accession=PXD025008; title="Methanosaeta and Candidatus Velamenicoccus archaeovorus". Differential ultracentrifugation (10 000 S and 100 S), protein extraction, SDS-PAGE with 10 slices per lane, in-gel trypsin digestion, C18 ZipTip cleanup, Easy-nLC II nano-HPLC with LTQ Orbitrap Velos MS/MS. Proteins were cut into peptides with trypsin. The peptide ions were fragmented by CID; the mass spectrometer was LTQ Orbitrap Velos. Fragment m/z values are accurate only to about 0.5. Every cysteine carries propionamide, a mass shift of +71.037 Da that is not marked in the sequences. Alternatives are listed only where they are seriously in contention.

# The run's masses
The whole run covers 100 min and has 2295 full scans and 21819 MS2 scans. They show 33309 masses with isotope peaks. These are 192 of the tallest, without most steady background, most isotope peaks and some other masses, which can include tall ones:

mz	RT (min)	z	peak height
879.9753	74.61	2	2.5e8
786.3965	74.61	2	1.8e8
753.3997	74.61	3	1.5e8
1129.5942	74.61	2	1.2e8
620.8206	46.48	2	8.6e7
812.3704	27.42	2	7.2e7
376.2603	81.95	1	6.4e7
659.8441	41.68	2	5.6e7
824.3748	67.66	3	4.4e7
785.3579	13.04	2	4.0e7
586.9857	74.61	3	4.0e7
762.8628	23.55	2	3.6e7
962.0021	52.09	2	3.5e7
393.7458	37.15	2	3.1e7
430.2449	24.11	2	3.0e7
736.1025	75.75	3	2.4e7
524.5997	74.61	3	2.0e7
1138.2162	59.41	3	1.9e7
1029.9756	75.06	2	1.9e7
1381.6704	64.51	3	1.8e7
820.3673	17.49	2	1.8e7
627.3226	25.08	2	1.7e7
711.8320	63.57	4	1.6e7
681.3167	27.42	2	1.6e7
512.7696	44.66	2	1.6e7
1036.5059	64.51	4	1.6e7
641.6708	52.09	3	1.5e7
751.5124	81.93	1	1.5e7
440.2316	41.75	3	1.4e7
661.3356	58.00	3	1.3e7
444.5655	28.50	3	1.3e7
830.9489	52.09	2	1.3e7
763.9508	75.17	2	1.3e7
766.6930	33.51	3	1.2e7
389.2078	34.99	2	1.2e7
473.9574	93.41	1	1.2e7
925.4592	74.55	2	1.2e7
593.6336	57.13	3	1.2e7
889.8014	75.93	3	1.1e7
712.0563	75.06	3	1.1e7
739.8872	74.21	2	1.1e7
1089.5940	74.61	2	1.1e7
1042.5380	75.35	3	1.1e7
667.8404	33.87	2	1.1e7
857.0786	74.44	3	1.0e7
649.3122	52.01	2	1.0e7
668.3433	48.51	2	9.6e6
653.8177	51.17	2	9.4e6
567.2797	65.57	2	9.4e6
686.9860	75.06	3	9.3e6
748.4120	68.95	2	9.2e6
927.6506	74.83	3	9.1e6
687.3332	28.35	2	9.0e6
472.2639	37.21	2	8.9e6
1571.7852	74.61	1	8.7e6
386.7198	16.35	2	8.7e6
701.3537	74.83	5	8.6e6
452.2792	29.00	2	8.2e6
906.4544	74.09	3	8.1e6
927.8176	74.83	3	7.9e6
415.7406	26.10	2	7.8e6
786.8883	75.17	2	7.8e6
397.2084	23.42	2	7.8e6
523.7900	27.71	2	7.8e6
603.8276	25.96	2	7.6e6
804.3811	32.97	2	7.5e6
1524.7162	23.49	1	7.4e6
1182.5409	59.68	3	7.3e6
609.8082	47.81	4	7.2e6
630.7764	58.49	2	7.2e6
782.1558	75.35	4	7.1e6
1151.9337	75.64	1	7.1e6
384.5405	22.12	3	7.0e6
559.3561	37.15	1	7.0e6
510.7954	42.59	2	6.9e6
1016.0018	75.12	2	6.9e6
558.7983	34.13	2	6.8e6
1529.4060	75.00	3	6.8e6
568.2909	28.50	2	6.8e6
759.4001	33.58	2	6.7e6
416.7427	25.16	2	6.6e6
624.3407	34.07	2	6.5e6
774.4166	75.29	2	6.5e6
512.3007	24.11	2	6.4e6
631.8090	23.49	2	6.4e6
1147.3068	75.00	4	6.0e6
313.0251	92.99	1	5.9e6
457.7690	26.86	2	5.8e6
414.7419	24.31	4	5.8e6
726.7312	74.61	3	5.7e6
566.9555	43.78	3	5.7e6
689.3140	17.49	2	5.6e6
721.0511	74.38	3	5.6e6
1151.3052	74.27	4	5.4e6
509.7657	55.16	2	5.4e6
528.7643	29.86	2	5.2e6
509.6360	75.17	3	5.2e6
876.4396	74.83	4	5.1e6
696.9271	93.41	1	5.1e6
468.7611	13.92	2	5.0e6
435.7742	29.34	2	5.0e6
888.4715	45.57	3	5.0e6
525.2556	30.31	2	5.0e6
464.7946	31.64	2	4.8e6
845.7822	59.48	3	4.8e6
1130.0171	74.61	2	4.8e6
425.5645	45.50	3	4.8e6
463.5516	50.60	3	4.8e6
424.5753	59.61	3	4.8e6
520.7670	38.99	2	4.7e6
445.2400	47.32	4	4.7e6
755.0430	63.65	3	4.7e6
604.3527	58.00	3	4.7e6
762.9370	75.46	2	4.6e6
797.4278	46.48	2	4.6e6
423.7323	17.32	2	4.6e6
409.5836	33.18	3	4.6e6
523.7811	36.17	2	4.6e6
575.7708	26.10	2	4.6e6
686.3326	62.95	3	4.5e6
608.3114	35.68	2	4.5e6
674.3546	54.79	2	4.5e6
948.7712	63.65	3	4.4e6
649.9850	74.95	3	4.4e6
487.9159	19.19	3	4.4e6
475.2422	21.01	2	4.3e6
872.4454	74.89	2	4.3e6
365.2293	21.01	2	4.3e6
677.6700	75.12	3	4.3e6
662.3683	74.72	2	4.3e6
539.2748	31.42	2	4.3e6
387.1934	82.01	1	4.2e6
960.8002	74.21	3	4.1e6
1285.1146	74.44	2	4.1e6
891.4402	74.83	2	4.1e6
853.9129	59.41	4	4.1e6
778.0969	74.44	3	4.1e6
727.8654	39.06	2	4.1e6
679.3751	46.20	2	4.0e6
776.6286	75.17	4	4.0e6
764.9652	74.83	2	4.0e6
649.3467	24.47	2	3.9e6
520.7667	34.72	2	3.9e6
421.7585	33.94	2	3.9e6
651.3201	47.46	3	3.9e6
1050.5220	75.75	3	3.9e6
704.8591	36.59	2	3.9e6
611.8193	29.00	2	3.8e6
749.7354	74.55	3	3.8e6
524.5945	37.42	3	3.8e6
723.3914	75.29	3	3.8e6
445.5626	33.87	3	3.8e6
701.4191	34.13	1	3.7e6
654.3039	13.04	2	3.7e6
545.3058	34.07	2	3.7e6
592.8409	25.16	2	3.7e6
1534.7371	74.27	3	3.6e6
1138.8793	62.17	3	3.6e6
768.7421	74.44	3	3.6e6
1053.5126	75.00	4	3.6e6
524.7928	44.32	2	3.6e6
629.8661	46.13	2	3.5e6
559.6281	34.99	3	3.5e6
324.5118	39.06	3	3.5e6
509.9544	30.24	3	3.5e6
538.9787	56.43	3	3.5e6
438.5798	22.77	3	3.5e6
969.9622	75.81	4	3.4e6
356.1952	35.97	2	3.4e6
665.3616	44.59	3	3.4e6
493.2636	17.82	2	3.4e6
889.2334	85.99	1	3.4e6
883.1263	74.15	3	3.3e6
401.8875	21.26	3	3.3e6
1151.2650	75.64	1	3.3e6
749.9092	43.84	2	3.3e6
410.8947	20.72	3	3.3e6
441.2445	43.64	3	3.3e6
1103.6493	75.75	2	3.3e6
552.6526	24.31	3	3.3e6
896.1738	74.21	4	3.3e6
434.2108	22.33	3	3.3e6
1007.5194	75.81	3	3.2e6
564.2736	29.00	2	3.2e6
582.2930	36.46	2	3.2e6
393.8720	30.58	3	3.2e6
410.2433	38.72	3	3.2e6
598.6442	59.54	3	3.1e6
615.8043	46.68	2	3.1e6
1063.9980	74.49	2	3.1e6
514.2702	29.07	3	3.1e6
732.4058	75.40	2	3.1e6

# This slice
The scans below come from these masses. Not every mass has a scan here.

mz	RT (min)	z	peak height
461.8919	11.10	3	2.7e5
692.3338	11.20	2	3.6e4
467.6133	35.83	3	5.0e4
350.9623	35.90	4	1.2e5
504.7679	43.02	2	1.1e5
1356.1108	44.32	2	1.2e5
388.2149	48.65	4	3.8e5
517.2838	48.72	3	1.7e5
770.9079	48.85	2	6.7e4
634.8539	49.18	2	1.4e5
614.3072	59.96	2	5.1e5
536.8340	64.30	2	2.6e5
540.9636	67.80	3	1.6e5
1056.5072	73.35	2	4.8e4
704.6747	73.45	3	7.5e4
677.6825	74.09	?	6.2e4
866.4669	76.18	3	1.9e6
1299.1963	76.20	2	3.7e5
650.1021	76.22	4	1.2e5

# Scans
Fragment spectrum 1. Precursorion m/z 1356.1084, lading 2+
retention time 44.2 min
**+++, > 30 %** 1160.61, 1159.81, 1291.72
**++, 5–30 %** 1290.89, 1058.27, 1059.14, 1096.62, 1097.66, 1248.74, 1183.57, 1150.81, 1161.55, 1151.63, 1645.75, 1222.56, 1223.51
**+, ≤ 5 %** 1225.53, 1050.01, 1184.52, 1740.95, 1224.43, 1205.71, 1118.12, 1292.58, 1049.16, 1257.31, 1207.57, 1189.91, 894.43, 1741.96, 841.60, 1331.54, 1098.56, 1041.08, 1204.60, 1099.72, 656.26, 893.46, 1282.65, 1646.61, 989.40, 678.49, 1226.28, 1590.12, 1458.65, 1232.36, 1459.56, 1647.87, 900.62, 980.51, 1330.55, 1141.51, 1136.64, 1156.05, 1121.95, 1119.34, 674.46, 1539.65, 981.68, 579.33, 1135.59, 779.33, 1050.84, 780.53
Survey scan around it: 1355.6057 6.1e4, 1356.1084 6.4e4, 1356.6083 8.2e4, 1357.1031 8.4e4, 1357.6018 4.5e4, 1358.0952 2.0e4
Sequence: none found

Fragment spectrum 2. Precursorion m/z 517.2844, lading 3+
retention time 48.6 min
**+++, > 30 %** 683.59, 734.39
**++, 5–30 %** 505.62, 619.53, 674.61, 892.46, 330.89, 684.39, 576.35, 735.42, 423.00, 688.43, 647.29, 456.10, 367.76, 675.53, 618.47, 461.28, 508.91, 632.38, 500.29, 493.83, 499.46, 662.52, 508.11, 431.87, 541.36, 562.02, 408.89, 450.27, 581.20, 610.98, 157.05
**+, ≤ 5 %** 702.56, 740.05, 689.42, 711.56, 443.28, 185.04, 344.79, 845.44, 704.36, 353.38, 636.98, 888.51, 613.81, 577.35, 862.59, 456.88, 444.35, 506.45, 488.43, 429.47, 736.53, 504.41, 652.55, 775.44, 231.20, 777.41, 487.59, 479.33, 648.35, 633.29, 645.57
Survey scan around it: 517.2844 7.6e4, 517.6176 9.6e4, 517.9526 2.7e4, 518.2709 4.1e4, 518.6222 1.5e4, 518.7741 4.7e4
Sequence: AIKDLFQSADWKK, 99%
Assigned peaks: b(2) 185.04, b(6)(2+) 344.79, y(6)(2+) 367.76, b(7)(2+) 408.89, y(7)(2+) 431.87, y(11)(3+) 456.10, y(3) 461.28, y(8)(2+) 505.62, b(5) 541.36, y(4) 576.35, y(4) iso1 577.35, y(10)(2+) 619.53, y(5) 647.29, y(5) iso1 648.35, y(11)(2+) 683.59, b(6) 688.43, b(6) iso1 689.42, b(12)(2+) 702.56, y(6) 734.39, y(6) iso1 735.42, y(12)(2+) 740.05, y(7) 862.59

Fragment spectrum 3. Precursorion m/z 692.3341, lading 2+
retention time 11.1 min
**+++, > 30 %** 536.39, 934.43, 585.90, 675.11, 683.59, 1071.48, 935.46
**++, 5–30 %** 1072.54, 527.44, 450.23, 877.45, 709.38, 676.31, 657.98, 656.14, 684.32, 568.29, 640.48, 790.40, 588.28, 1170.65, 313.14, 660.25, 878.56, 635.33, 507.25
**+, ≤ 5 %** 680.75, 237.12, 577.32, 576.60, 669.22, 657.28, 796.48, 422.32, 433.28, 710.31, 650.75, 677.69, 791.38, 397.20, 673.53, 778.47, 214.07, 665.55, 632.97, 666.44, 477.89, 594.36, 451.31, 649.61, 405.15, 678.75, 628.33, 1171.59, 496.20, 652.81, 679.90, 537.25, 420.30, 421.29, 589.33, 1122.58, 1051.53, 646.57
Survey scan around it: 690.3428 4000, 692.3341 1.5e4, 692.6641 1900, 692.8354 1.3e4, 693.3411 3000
Sequence: NVVHGSDSPASASR, 99%
Assigned peaks: b(2) 214.07, b(3) 313.14, y(4) 420.30, a(4) 422.32, b(4)-NH3 433.28, b(4) 450.23, b(4) iso1 451.31, b(5) 507.25, y(11)-H2O(2+) 527.44, y(11)(2+) 536.39, b(6)-NH3 577.32, y(12)(2+) 585.90, y(6) 588.28, y(6) iso1 589.33, b(6) 594.36, y(13)(2+) 635.33, p-H2O(2+) 683.59, p-NH3(2+) 684.32, b(7) 709.38, b(7) iso1 710.31, b(8)-H2O 778.47, y(8) 790.40, y(8) iso1 791.38, b(8) 796.48, y(9) 877.45, y(9) iso1 878.56, y(10) 934.43, y(10) iso1 935.46, b(11) 1051.53, y(11) 1071.48, y(11) iso1 1072.54, b(12) 1122.58, y(12) 1170.65, y(12) iso1 1171.59

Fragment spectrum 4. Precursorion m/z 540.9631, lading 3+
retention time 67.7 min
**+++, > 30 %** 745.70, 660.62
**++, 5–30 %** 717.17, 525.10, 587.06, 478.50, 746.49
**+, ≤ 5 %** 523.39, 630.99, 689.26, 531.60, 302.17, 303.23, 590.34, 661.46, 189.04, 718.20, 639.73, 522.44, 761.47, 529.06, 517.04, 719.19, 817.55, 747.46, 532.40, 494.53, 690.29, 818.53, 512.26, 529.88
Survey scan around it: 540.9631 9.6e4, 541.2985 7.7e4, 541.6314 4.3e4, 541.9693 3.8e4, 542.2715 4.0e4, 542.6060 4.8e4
Sequence: MGIFNAIITIEDRK, 99%
Assigned peaks: b(2) 189.04, b(3) 302.17, y(12)(3+) 478.50, y(10)(2+) 587.06, y(11)(2+) 660.62, y(12)(2+) 717.17, y(13)(2+) 745.70

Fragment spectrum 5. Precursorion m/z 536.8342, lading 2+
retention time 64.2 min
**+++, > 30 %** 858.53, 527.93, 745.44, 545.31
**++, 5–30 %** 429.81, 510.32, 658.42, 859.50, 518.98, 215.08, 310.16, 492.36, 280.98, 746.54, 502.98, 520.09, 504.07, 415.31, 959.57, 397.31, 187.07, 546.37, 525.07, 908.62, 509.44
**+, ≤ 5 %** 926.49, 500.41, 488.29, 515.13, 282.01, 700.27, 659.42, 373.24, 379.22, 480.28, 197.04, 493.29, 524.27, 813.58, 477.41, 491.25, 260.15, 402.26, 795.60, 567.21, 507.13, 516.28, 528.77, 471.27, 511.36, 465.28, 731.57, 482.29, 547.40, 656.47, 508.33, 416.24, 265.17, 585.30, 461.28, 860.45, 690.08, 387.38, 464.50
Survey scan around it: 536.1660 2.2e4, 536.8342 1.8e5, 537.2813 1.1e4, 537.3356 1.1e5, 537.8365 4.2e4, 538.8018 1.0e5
Sequence: LTISLGDIIK, 99%
Assigned peaks: a(2) 187.07, b(2)-H2O 197.04, b(2) 215.08, y(2) 260.15, b(3)-H2O 310.16, y(3) 373.24, b(4)-H2O 397.31, b(4) 415.31, b(4) iso1 416.24, y(8)(2+) 429.81, y(9)(2+) 480.28, y(4) 488.29, a(5) 500.41, b(5)-H2O 510.32, b(5)-H2O iso1 511.36, p-H2O(2+) 527.93, y(5) 545.31, y(5) iso1 546.37, y(6) 658.42, y(6) iso1 659.42, b(7) 700.27, y(7) 745.44, y(7) iso1 746.54, b(8)-H2O 795.60, b(8) 813.58, y(8) 858.53, y(8) iso1 859.50, b(9)-H2O 908.62, b(9) 926.49, y(9) 959.57

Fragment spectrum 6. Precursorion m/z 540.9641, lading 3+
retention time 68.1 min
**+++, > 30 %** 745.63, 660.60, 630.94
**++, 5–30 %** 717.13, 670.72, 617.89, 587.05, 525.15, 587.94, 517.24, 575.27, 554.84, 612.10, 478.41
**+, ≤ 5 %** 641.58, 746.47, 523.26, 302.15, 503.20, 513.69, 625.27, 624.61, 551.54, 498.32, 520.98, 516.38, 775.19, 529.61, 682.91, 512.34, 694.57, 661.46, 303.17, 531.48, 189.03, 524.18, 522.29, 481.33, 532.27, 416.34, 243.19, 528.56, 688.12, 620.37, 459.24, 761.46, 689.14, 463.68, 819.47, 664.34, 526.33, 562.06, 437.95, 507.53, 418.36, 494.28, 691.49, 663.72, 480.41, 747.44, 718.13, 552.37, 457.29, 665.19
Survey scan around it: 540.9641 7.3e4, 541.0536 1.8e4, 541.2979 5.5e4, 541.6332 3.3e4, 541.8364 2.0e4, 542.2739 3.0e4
Same precursor as scan 4 and at about the same time. Shared peaks include that scan's b(2), b(3), y(10)(2+), y(12)(2+) and y(13)(2+).
Sequence: MGIFNAIITIEDRK, 99%
Assigned peaks: b(2) 189.03, b(3) 302.15, y(10)(2+) 587.05, y(11)(2+) or y(5) 660.60, y(12)(2+) 717.13, y(13)(2+) 745.63

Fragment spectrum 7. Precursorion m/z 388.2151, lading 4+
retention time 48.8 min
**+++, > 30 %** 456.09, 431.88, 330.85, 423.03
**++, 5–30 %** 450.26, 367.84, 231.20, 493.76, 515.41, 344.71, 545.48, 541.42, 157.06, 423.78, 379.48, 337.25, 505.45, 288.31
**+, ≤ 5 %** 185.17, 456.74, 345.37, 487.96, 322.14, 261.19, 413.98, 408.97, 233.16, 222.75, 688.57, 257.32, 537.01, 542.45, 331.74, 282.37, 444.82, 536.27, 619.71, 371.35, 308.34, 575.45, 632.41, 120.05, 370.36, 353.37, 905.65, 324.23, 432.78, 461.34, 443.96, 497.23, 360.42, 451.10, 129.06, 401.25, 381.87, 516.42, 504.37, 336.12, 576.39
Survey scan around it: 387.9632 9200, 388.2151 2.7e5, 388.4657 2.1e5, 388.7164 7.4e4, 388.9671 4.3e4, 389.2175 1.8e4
Same neutral mass as scan 2, in a different charge state and at about the same time. The peaks in common include that scan's b(5), b(6), b(6)(2+), b(7)(2+), y(6)(2+), y(7)(2+), y(8)(2+) and y(11)(3+).
Sequence: AIKDLFQSADWKK, 99%
Assigned peaks: b(2) 185.17, y(3)(2+) 231.20, y(2)-H2O 257.32, y(7)(3+) 288.31, y(8)(3+) 337.25, b(6)(2+) 344.71, y(6)(2+) 367.84, b(7)(2+) 408.97, y(7)(2+) 431.88, y(11)-H2O(3+) or y(11)-NH3(3+) 450.26, y(11)(3+) 456.09, y(12)(3+) 493.76, y(8)(2+) 505.45, b(5) 541.42, b(5) iso1 542.45, b(10)(2+) 545.48, b(6) 688.57

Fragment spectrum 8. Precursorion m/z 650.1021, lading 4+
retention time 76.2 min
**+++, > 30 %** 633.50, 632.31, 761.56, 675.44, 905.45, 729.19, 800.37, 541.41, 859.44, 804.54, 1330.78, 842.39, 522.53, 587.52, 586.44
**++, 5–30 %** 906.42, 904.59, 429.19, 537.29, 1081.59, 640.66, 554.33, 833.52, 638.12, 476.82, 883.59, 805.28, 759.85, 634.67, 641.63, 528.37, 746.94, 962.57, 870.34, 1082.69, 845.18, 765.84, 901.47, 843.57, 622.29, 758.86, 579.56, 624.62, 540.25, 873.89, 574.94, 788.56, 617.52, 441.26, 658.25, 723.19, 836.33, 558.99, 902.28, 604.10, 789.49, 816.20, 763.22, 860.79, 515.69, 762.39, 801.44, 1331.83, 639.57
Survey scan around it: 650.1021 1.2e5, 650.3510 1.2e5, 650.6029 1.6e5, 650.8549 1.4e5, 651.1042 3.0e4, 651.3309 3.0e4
Sequence: IVDILVNNAEPVEFGQALFLVEPA, 90%
Assigned peaks: b(4) 441.26, y(5) 528.37, b(5) 554.33, b(12)(2+) 639.57, y(6) 675.44, y(7) 788.56, y(8) 859.44, b(16)(2+) 870.34, b(17)(2+) 905.45, b(10) 1081.59, b(10) iso1 1082.69

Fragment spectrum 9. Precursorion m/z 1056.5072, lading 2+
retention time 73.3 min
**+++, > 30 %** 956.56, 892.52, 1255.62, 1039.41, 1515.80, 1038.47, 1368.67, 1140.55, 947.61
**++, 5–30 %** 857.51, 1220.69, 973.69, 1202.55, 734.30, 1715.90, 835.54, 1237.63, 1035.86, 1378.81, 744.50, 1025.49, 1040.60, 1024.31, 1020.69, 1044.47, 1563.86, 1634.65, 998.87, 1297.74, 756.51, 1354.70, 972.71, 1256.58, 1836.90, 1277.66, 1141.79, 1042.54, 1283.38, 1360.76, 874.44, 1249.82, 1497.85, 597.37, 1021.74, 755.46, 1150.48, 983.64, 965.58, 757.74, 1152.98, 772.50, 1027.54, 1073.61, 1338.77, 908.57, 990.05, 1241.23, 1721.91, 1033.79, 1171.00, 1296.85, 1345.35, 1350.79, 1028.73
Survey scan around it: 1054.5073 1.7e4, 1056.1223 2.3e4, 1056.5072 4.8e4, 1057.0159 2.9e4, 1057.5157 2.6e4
Sequence: AEPVSLFIDTFGTGQASDEK, 99%
Assigned peaks: b(6) 597.37, y(7) 734.30, b(7) 744.50, y(8) 835.54, b(8) 857.51, y(9)-H2O 874.44, y(9) 892.52, y(18)-H2O(2+) 947.61, y(18)(2+) 956.56, b(9) 972.71, y(10) 1039.41, y(10) iso1 1040.60, b(10) 1073.61, y(11) 1140.55, b(11) 1220.69, y(12)-H2O 1237.63, y(12) 1255.62, y(12) iso1 1256.58, b(12) 1277.66, b(13)-H2O 1360.76, y(13) 1368.67, b(13) 1378.81, y(14) 1515.80, b(15) 1563.86, y(16) 1715.90, b(17) 1721.91, b(18) 1836.90

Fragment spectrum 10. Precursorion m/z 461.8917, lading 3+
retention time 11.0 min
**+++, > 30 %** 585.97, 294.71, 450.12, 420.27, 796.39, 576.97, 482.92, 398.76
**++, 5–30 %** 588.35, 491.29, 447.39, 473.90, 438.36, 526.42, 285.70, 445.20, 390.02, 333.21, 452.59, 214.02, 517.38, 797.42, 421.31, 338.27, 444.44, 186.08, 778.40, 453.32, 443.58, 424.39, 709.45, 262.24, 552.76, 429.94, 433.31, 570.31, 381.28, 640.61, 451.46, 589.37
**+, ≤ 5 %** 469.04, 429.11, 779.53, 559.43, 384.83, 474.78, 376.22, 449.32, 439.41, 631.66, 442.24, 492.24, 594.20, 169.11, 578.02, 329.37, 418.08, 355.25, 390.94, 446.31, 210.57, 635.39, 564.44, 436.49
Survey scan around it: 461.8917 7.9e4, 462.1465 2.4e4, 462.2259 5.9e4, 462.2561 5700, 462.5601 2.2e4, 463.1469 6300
Same neutral mass as scan 3, at another charge and at about the same time. The peaks in common include that scan's b(2), b(7), b(8), y(4), y(6), y(12)(2+) and y(13)(2+).
Sequence: NVVHGSDSPASASR, 99%
Assigned peaks: a(2) 186.08, b(2) 214.02, y(2) 262.24, y(6)(2+) 294.71, y(3) 333.21, y(7)(2+) 338.27, b(7)(2+) 355.25, b(8)(2+) 398.76, y(4) 420.27, y(4) iso1 421.31, b(9)-H2O(2+) 438.36, b(9)(2+) 447.39, b(10)-H2O(2+) 473.90, b(10)(2+) 482.92, y(5) 491.29, y(5) iso1 492.24, b(11)-H2O(2+) 517.38, b(11)(2+) 526.42, y(6)-H2O 570.31, y(12)-H2O(2+) 576.97, y(12)(2+) 585.97, y(6) 588.35, y(6) iso1 589.37, y(13)(2+) 635.39, b(7) 709.45, b(8)-H2O 778.40, b(8)-H2O iso1 779.53, b(8) 796.39, b(8) iso1 797.42

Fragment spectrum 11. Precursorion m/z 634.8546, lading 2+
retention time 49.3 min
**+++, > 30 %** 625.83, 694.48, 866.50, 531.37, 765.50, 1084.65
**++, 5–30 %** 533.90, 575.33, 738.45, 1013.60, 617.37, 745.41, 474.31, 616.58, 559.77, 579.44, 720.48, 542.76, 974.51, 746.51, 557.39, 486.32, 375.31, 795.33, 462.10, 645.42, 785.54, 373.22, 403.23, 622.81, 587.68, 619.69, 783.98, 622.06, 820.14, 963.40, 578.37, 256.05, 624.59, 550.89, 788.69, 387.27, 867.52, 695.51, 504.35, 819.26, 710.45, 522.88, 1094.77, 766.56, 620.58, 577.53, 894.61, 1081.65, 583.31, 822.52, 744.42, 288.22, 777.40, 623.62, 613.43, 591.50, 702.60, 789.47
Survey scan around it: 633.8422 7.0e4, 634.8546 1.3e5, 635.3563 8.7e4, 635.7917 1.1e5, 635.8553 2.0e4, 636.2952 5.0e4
Sequence: IAAFTAYGSVIR, 99%
Assigned peaks: y(2) 288.22, a(4) 375.31, y(3) 387.27, b(4) 403.23, y(4) 474.31, b(5)-H2O 486.32, b(5) 504.35, y(5) 531.37, y(10)(2+) 542.76, b(6)-H2O 557.39, b(6) 575.33, y(11)(2+) 578.37, p-H2O(2+) 625.83, y(6) 694.48, y(6) iso1 695.51, a(7) 710.45, b(7)-H2O 720.48, b(7) 738.45, y(7) 765.50, y(7) iso1 766.56, b(8)-H2O 777.40, b(8) 795.33, y(8) 866.50, y(8) iso1 867.52, y(9) 1013.60, y(10) 1084.65, b(11) 1094.77

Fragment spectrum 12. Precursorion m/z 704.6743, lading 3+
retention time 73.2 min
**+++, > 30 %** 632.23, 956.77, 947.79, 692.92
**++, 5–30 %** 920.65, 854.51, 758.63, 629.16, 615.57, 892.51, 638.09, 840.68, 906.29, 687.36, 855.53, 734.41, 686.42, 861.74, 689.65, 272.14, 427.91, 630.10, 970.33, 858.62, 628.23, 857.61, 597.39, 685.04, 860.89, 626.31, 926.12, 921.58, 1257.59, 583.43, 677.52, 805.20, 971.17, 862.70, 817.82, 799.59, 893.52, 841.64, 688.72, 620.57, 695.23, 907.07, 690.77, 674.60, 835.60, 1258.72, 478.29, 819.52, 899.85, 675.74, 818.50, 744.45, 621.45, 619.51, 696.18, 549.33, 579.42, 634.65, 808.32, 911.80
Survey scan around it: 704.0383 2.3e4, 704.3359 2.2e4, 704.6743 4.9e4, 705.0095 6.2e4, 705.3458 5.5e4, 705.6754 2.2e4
Same neutral mass as scan 9, at another charge and at about the same time. Shared peaks include that scan's b(6), b(7), b(8), y(7), y(8), y(9) and y(18)(2+).
Sequence: AEPVSLFIDTFGTGQASDEK, 99%
Assigned peaks: y(4) 478.29, y(5) 549.33, b(6)-H2O 579.42, b(6) 597.39, y(12)-H2O(2+) 619.51, y(12)(2+) 628.23, y(6) 677.52, y(13)(2+) 685.04, y(7) 734.41, b(7) 744.45, y(14)(2+) 758.63, b(16)(2+) 817.82, y(8) 835.60, b(8) 857.61, y(16)(2+) 858.62, b(17)(2+) 861.74, y(9) 892.51, y(9) iso1 893.52, y(18)(2+) 956.77

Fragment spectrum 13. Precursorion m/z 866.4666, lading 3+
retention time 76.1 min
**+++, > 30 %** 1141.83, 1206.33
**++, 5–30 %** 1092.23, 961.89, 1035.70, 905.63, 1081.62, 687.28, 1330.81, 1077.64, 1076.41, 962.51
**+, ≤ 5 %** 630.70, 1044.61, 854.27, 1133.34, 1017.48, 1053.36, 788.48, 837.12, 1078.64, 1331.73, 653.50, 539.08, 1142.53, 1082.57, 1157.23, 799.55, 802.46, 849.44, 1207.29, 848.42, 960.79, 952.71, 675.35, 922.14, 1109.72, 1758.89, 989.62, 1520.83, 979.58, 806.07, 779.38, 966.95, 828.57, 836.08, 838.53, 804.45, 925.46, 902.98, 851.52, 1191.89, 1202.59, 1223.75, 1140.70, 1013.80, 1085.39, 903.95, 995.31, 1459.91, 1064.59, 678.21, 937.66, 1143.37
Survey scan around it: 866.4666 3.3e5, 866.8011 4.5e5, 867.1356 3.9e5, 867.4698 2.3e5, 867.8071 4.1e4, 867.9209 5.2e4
The same neutral mass as scan 8, at another charge and at about the same time. Shared peaks include that scan's b(10), b(17)(2+), y(6) and y(7).
Sequence: IVDILVNNAEPVEFGQALFLVEPA, 90%
Assigned peaks: b(6) 653.50, y(6) 675.35, y(7) 788.48, b(15)(2+) 806.07, b(17)(2+) 905.63, b(9) 952.71, b(18)(2+) 961.89, b(19)(2+) 1035.70, y(10) 1044.61, b(10)-NH3 1064.59, b(10) 1081.62, b(10) iso1 1082.57, b(20)(2+) 1092.23, b(21)(2+) 1141.83, b(22)(2+) 1206.33

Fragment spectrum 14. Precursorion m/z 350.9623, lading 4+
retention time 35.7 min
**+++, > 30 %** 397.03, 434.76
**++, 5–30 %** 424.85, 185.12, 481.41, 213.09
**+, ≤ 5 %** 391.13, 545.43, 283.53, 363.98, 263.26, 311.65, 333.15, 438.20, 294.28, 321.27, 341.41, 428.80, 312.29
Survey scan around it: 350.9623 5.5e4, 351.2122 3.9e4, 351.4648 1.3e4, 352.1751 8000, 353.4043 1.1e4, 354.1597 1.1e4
Sequence: VLVKIPEGDKFR, 99%
Assigned peaks: a(2) 185.12, b(2) 213.09, y(9)(3+) 363.98, y(10)(3+) 397.03, y(7)(2+) 424.85, y(11)(3+) 434.76, y(8)(2+) 481.41, y(9)(2+) 545.43

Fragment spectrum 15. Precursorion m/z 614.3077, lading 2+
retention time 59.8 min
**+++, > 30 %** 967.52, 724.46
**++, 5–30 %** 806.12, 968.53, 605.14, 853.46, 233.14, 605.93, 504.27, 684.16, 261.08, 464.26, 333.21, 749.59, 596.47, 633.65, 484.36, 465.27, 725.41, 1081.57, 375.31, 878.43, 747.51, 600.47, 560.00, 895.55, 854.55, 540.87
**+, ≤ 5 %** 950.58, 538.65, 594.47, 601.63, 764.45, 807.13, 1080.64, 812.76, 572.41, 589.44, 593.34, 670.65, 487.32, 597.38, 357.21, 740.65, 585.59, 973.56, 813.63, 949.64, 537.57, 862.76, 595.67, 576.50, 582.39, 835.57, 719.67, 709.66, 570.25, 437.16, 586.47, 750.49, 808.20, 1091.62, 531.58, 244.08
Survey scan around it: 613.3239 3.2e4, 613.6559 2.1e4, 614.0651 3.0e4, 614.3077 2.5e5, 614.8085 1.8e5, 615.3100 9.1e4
Sequence: FLNEIFMGEK, 99%
Assigned peaks: a(2) 233.14, b(2) 261.08, y(3) 333.21, b(3)-H2O 357.21, b(3) 375.31, y(4) 464.26, b(4)-NH3 487.32, b(4) 504.27, y(5)-H2O 593.34, p-H2O(2+) 605.14, y(6) 724.46, y(6) iso1 725.41, b(6)-NH3 747.51, b(6) 764.45, y(7) 853.46, y(7) iso1 854.55, b(7)-NH3 878.43, b(7) 895.55, y(8) 967.52, y(8) iso1 968.53, y(9) 1080.64, b(9) 1081.57

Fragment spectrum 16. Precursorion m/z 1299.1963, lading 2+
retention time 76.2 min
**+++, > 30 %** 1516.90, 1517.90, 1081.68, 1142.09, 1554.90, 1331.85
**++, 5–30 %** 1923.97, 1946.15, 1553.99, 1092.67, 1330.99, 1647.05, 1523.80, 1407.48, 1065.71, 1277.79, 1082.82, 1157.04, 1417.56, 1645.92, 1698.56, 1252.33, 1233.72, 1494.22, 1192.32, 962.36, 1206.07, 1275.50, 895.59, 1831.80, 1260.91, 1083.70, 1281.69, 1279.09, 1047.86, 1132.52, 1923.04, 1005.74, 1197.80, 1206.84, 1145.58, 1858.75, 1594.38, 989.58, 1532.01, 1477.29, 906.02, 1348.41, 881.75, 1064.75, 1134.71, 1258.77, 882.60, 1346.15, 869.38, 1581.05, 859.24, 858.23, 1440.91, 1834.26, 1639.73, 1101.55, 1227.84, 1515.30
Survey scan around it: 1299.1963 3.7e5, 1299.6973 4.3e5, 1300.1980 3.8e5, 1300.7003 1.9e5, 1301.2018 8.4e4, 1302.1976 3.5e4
Sequence: IVDILVNNAEPVEFGQALFLVEPA, 90%
Assigned peaks: b(8) 881.75, b(10)-NH3 1064.75, b(10) 1081.68, b(10) iso1 1082.82, b(12) 1277.79, y(14) 1516.90, y(14) iso1 1517.90, b(14) 1553.99, y(15) 1645.92, b(18) 1923.04

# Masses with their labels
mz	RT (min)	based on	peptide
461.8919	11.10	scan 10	NVVHGSDSPASASR
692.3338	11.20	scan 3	NVVHGSDSPASASR
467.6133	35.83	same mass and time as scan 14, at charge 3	VLVKIPEGDKFR
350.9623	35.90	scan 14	VLVKIPEGDKFR
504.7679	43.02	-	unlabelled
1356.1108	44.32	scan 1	unlabelled
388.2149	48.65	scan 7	AIKDLFQSADWKK
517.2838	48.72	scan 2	AIKDLFQSADWKK
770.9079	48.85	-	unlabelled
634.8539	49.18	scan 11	IAAFTAYGSVIR
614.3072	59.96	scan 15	FLNEIFMGEK
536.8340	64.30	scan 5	LTISLGDIIK
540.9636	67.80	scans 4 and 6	MGIFNAIITIEDRK
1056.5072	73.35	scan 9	AEPVSLFIDTFGTGQASDEK
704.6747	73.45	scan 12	AEPVSLFIDTFGTGQASDEK
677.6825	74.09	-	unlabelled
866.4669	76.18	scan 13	IVDILVNNAEPVEFGQALFLVEPA
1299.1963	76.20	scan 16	IVDILVNNAEPVEFGQALFLVEPA
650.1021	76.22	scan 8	IVDILVNNAEPVEFGQALFLVEPA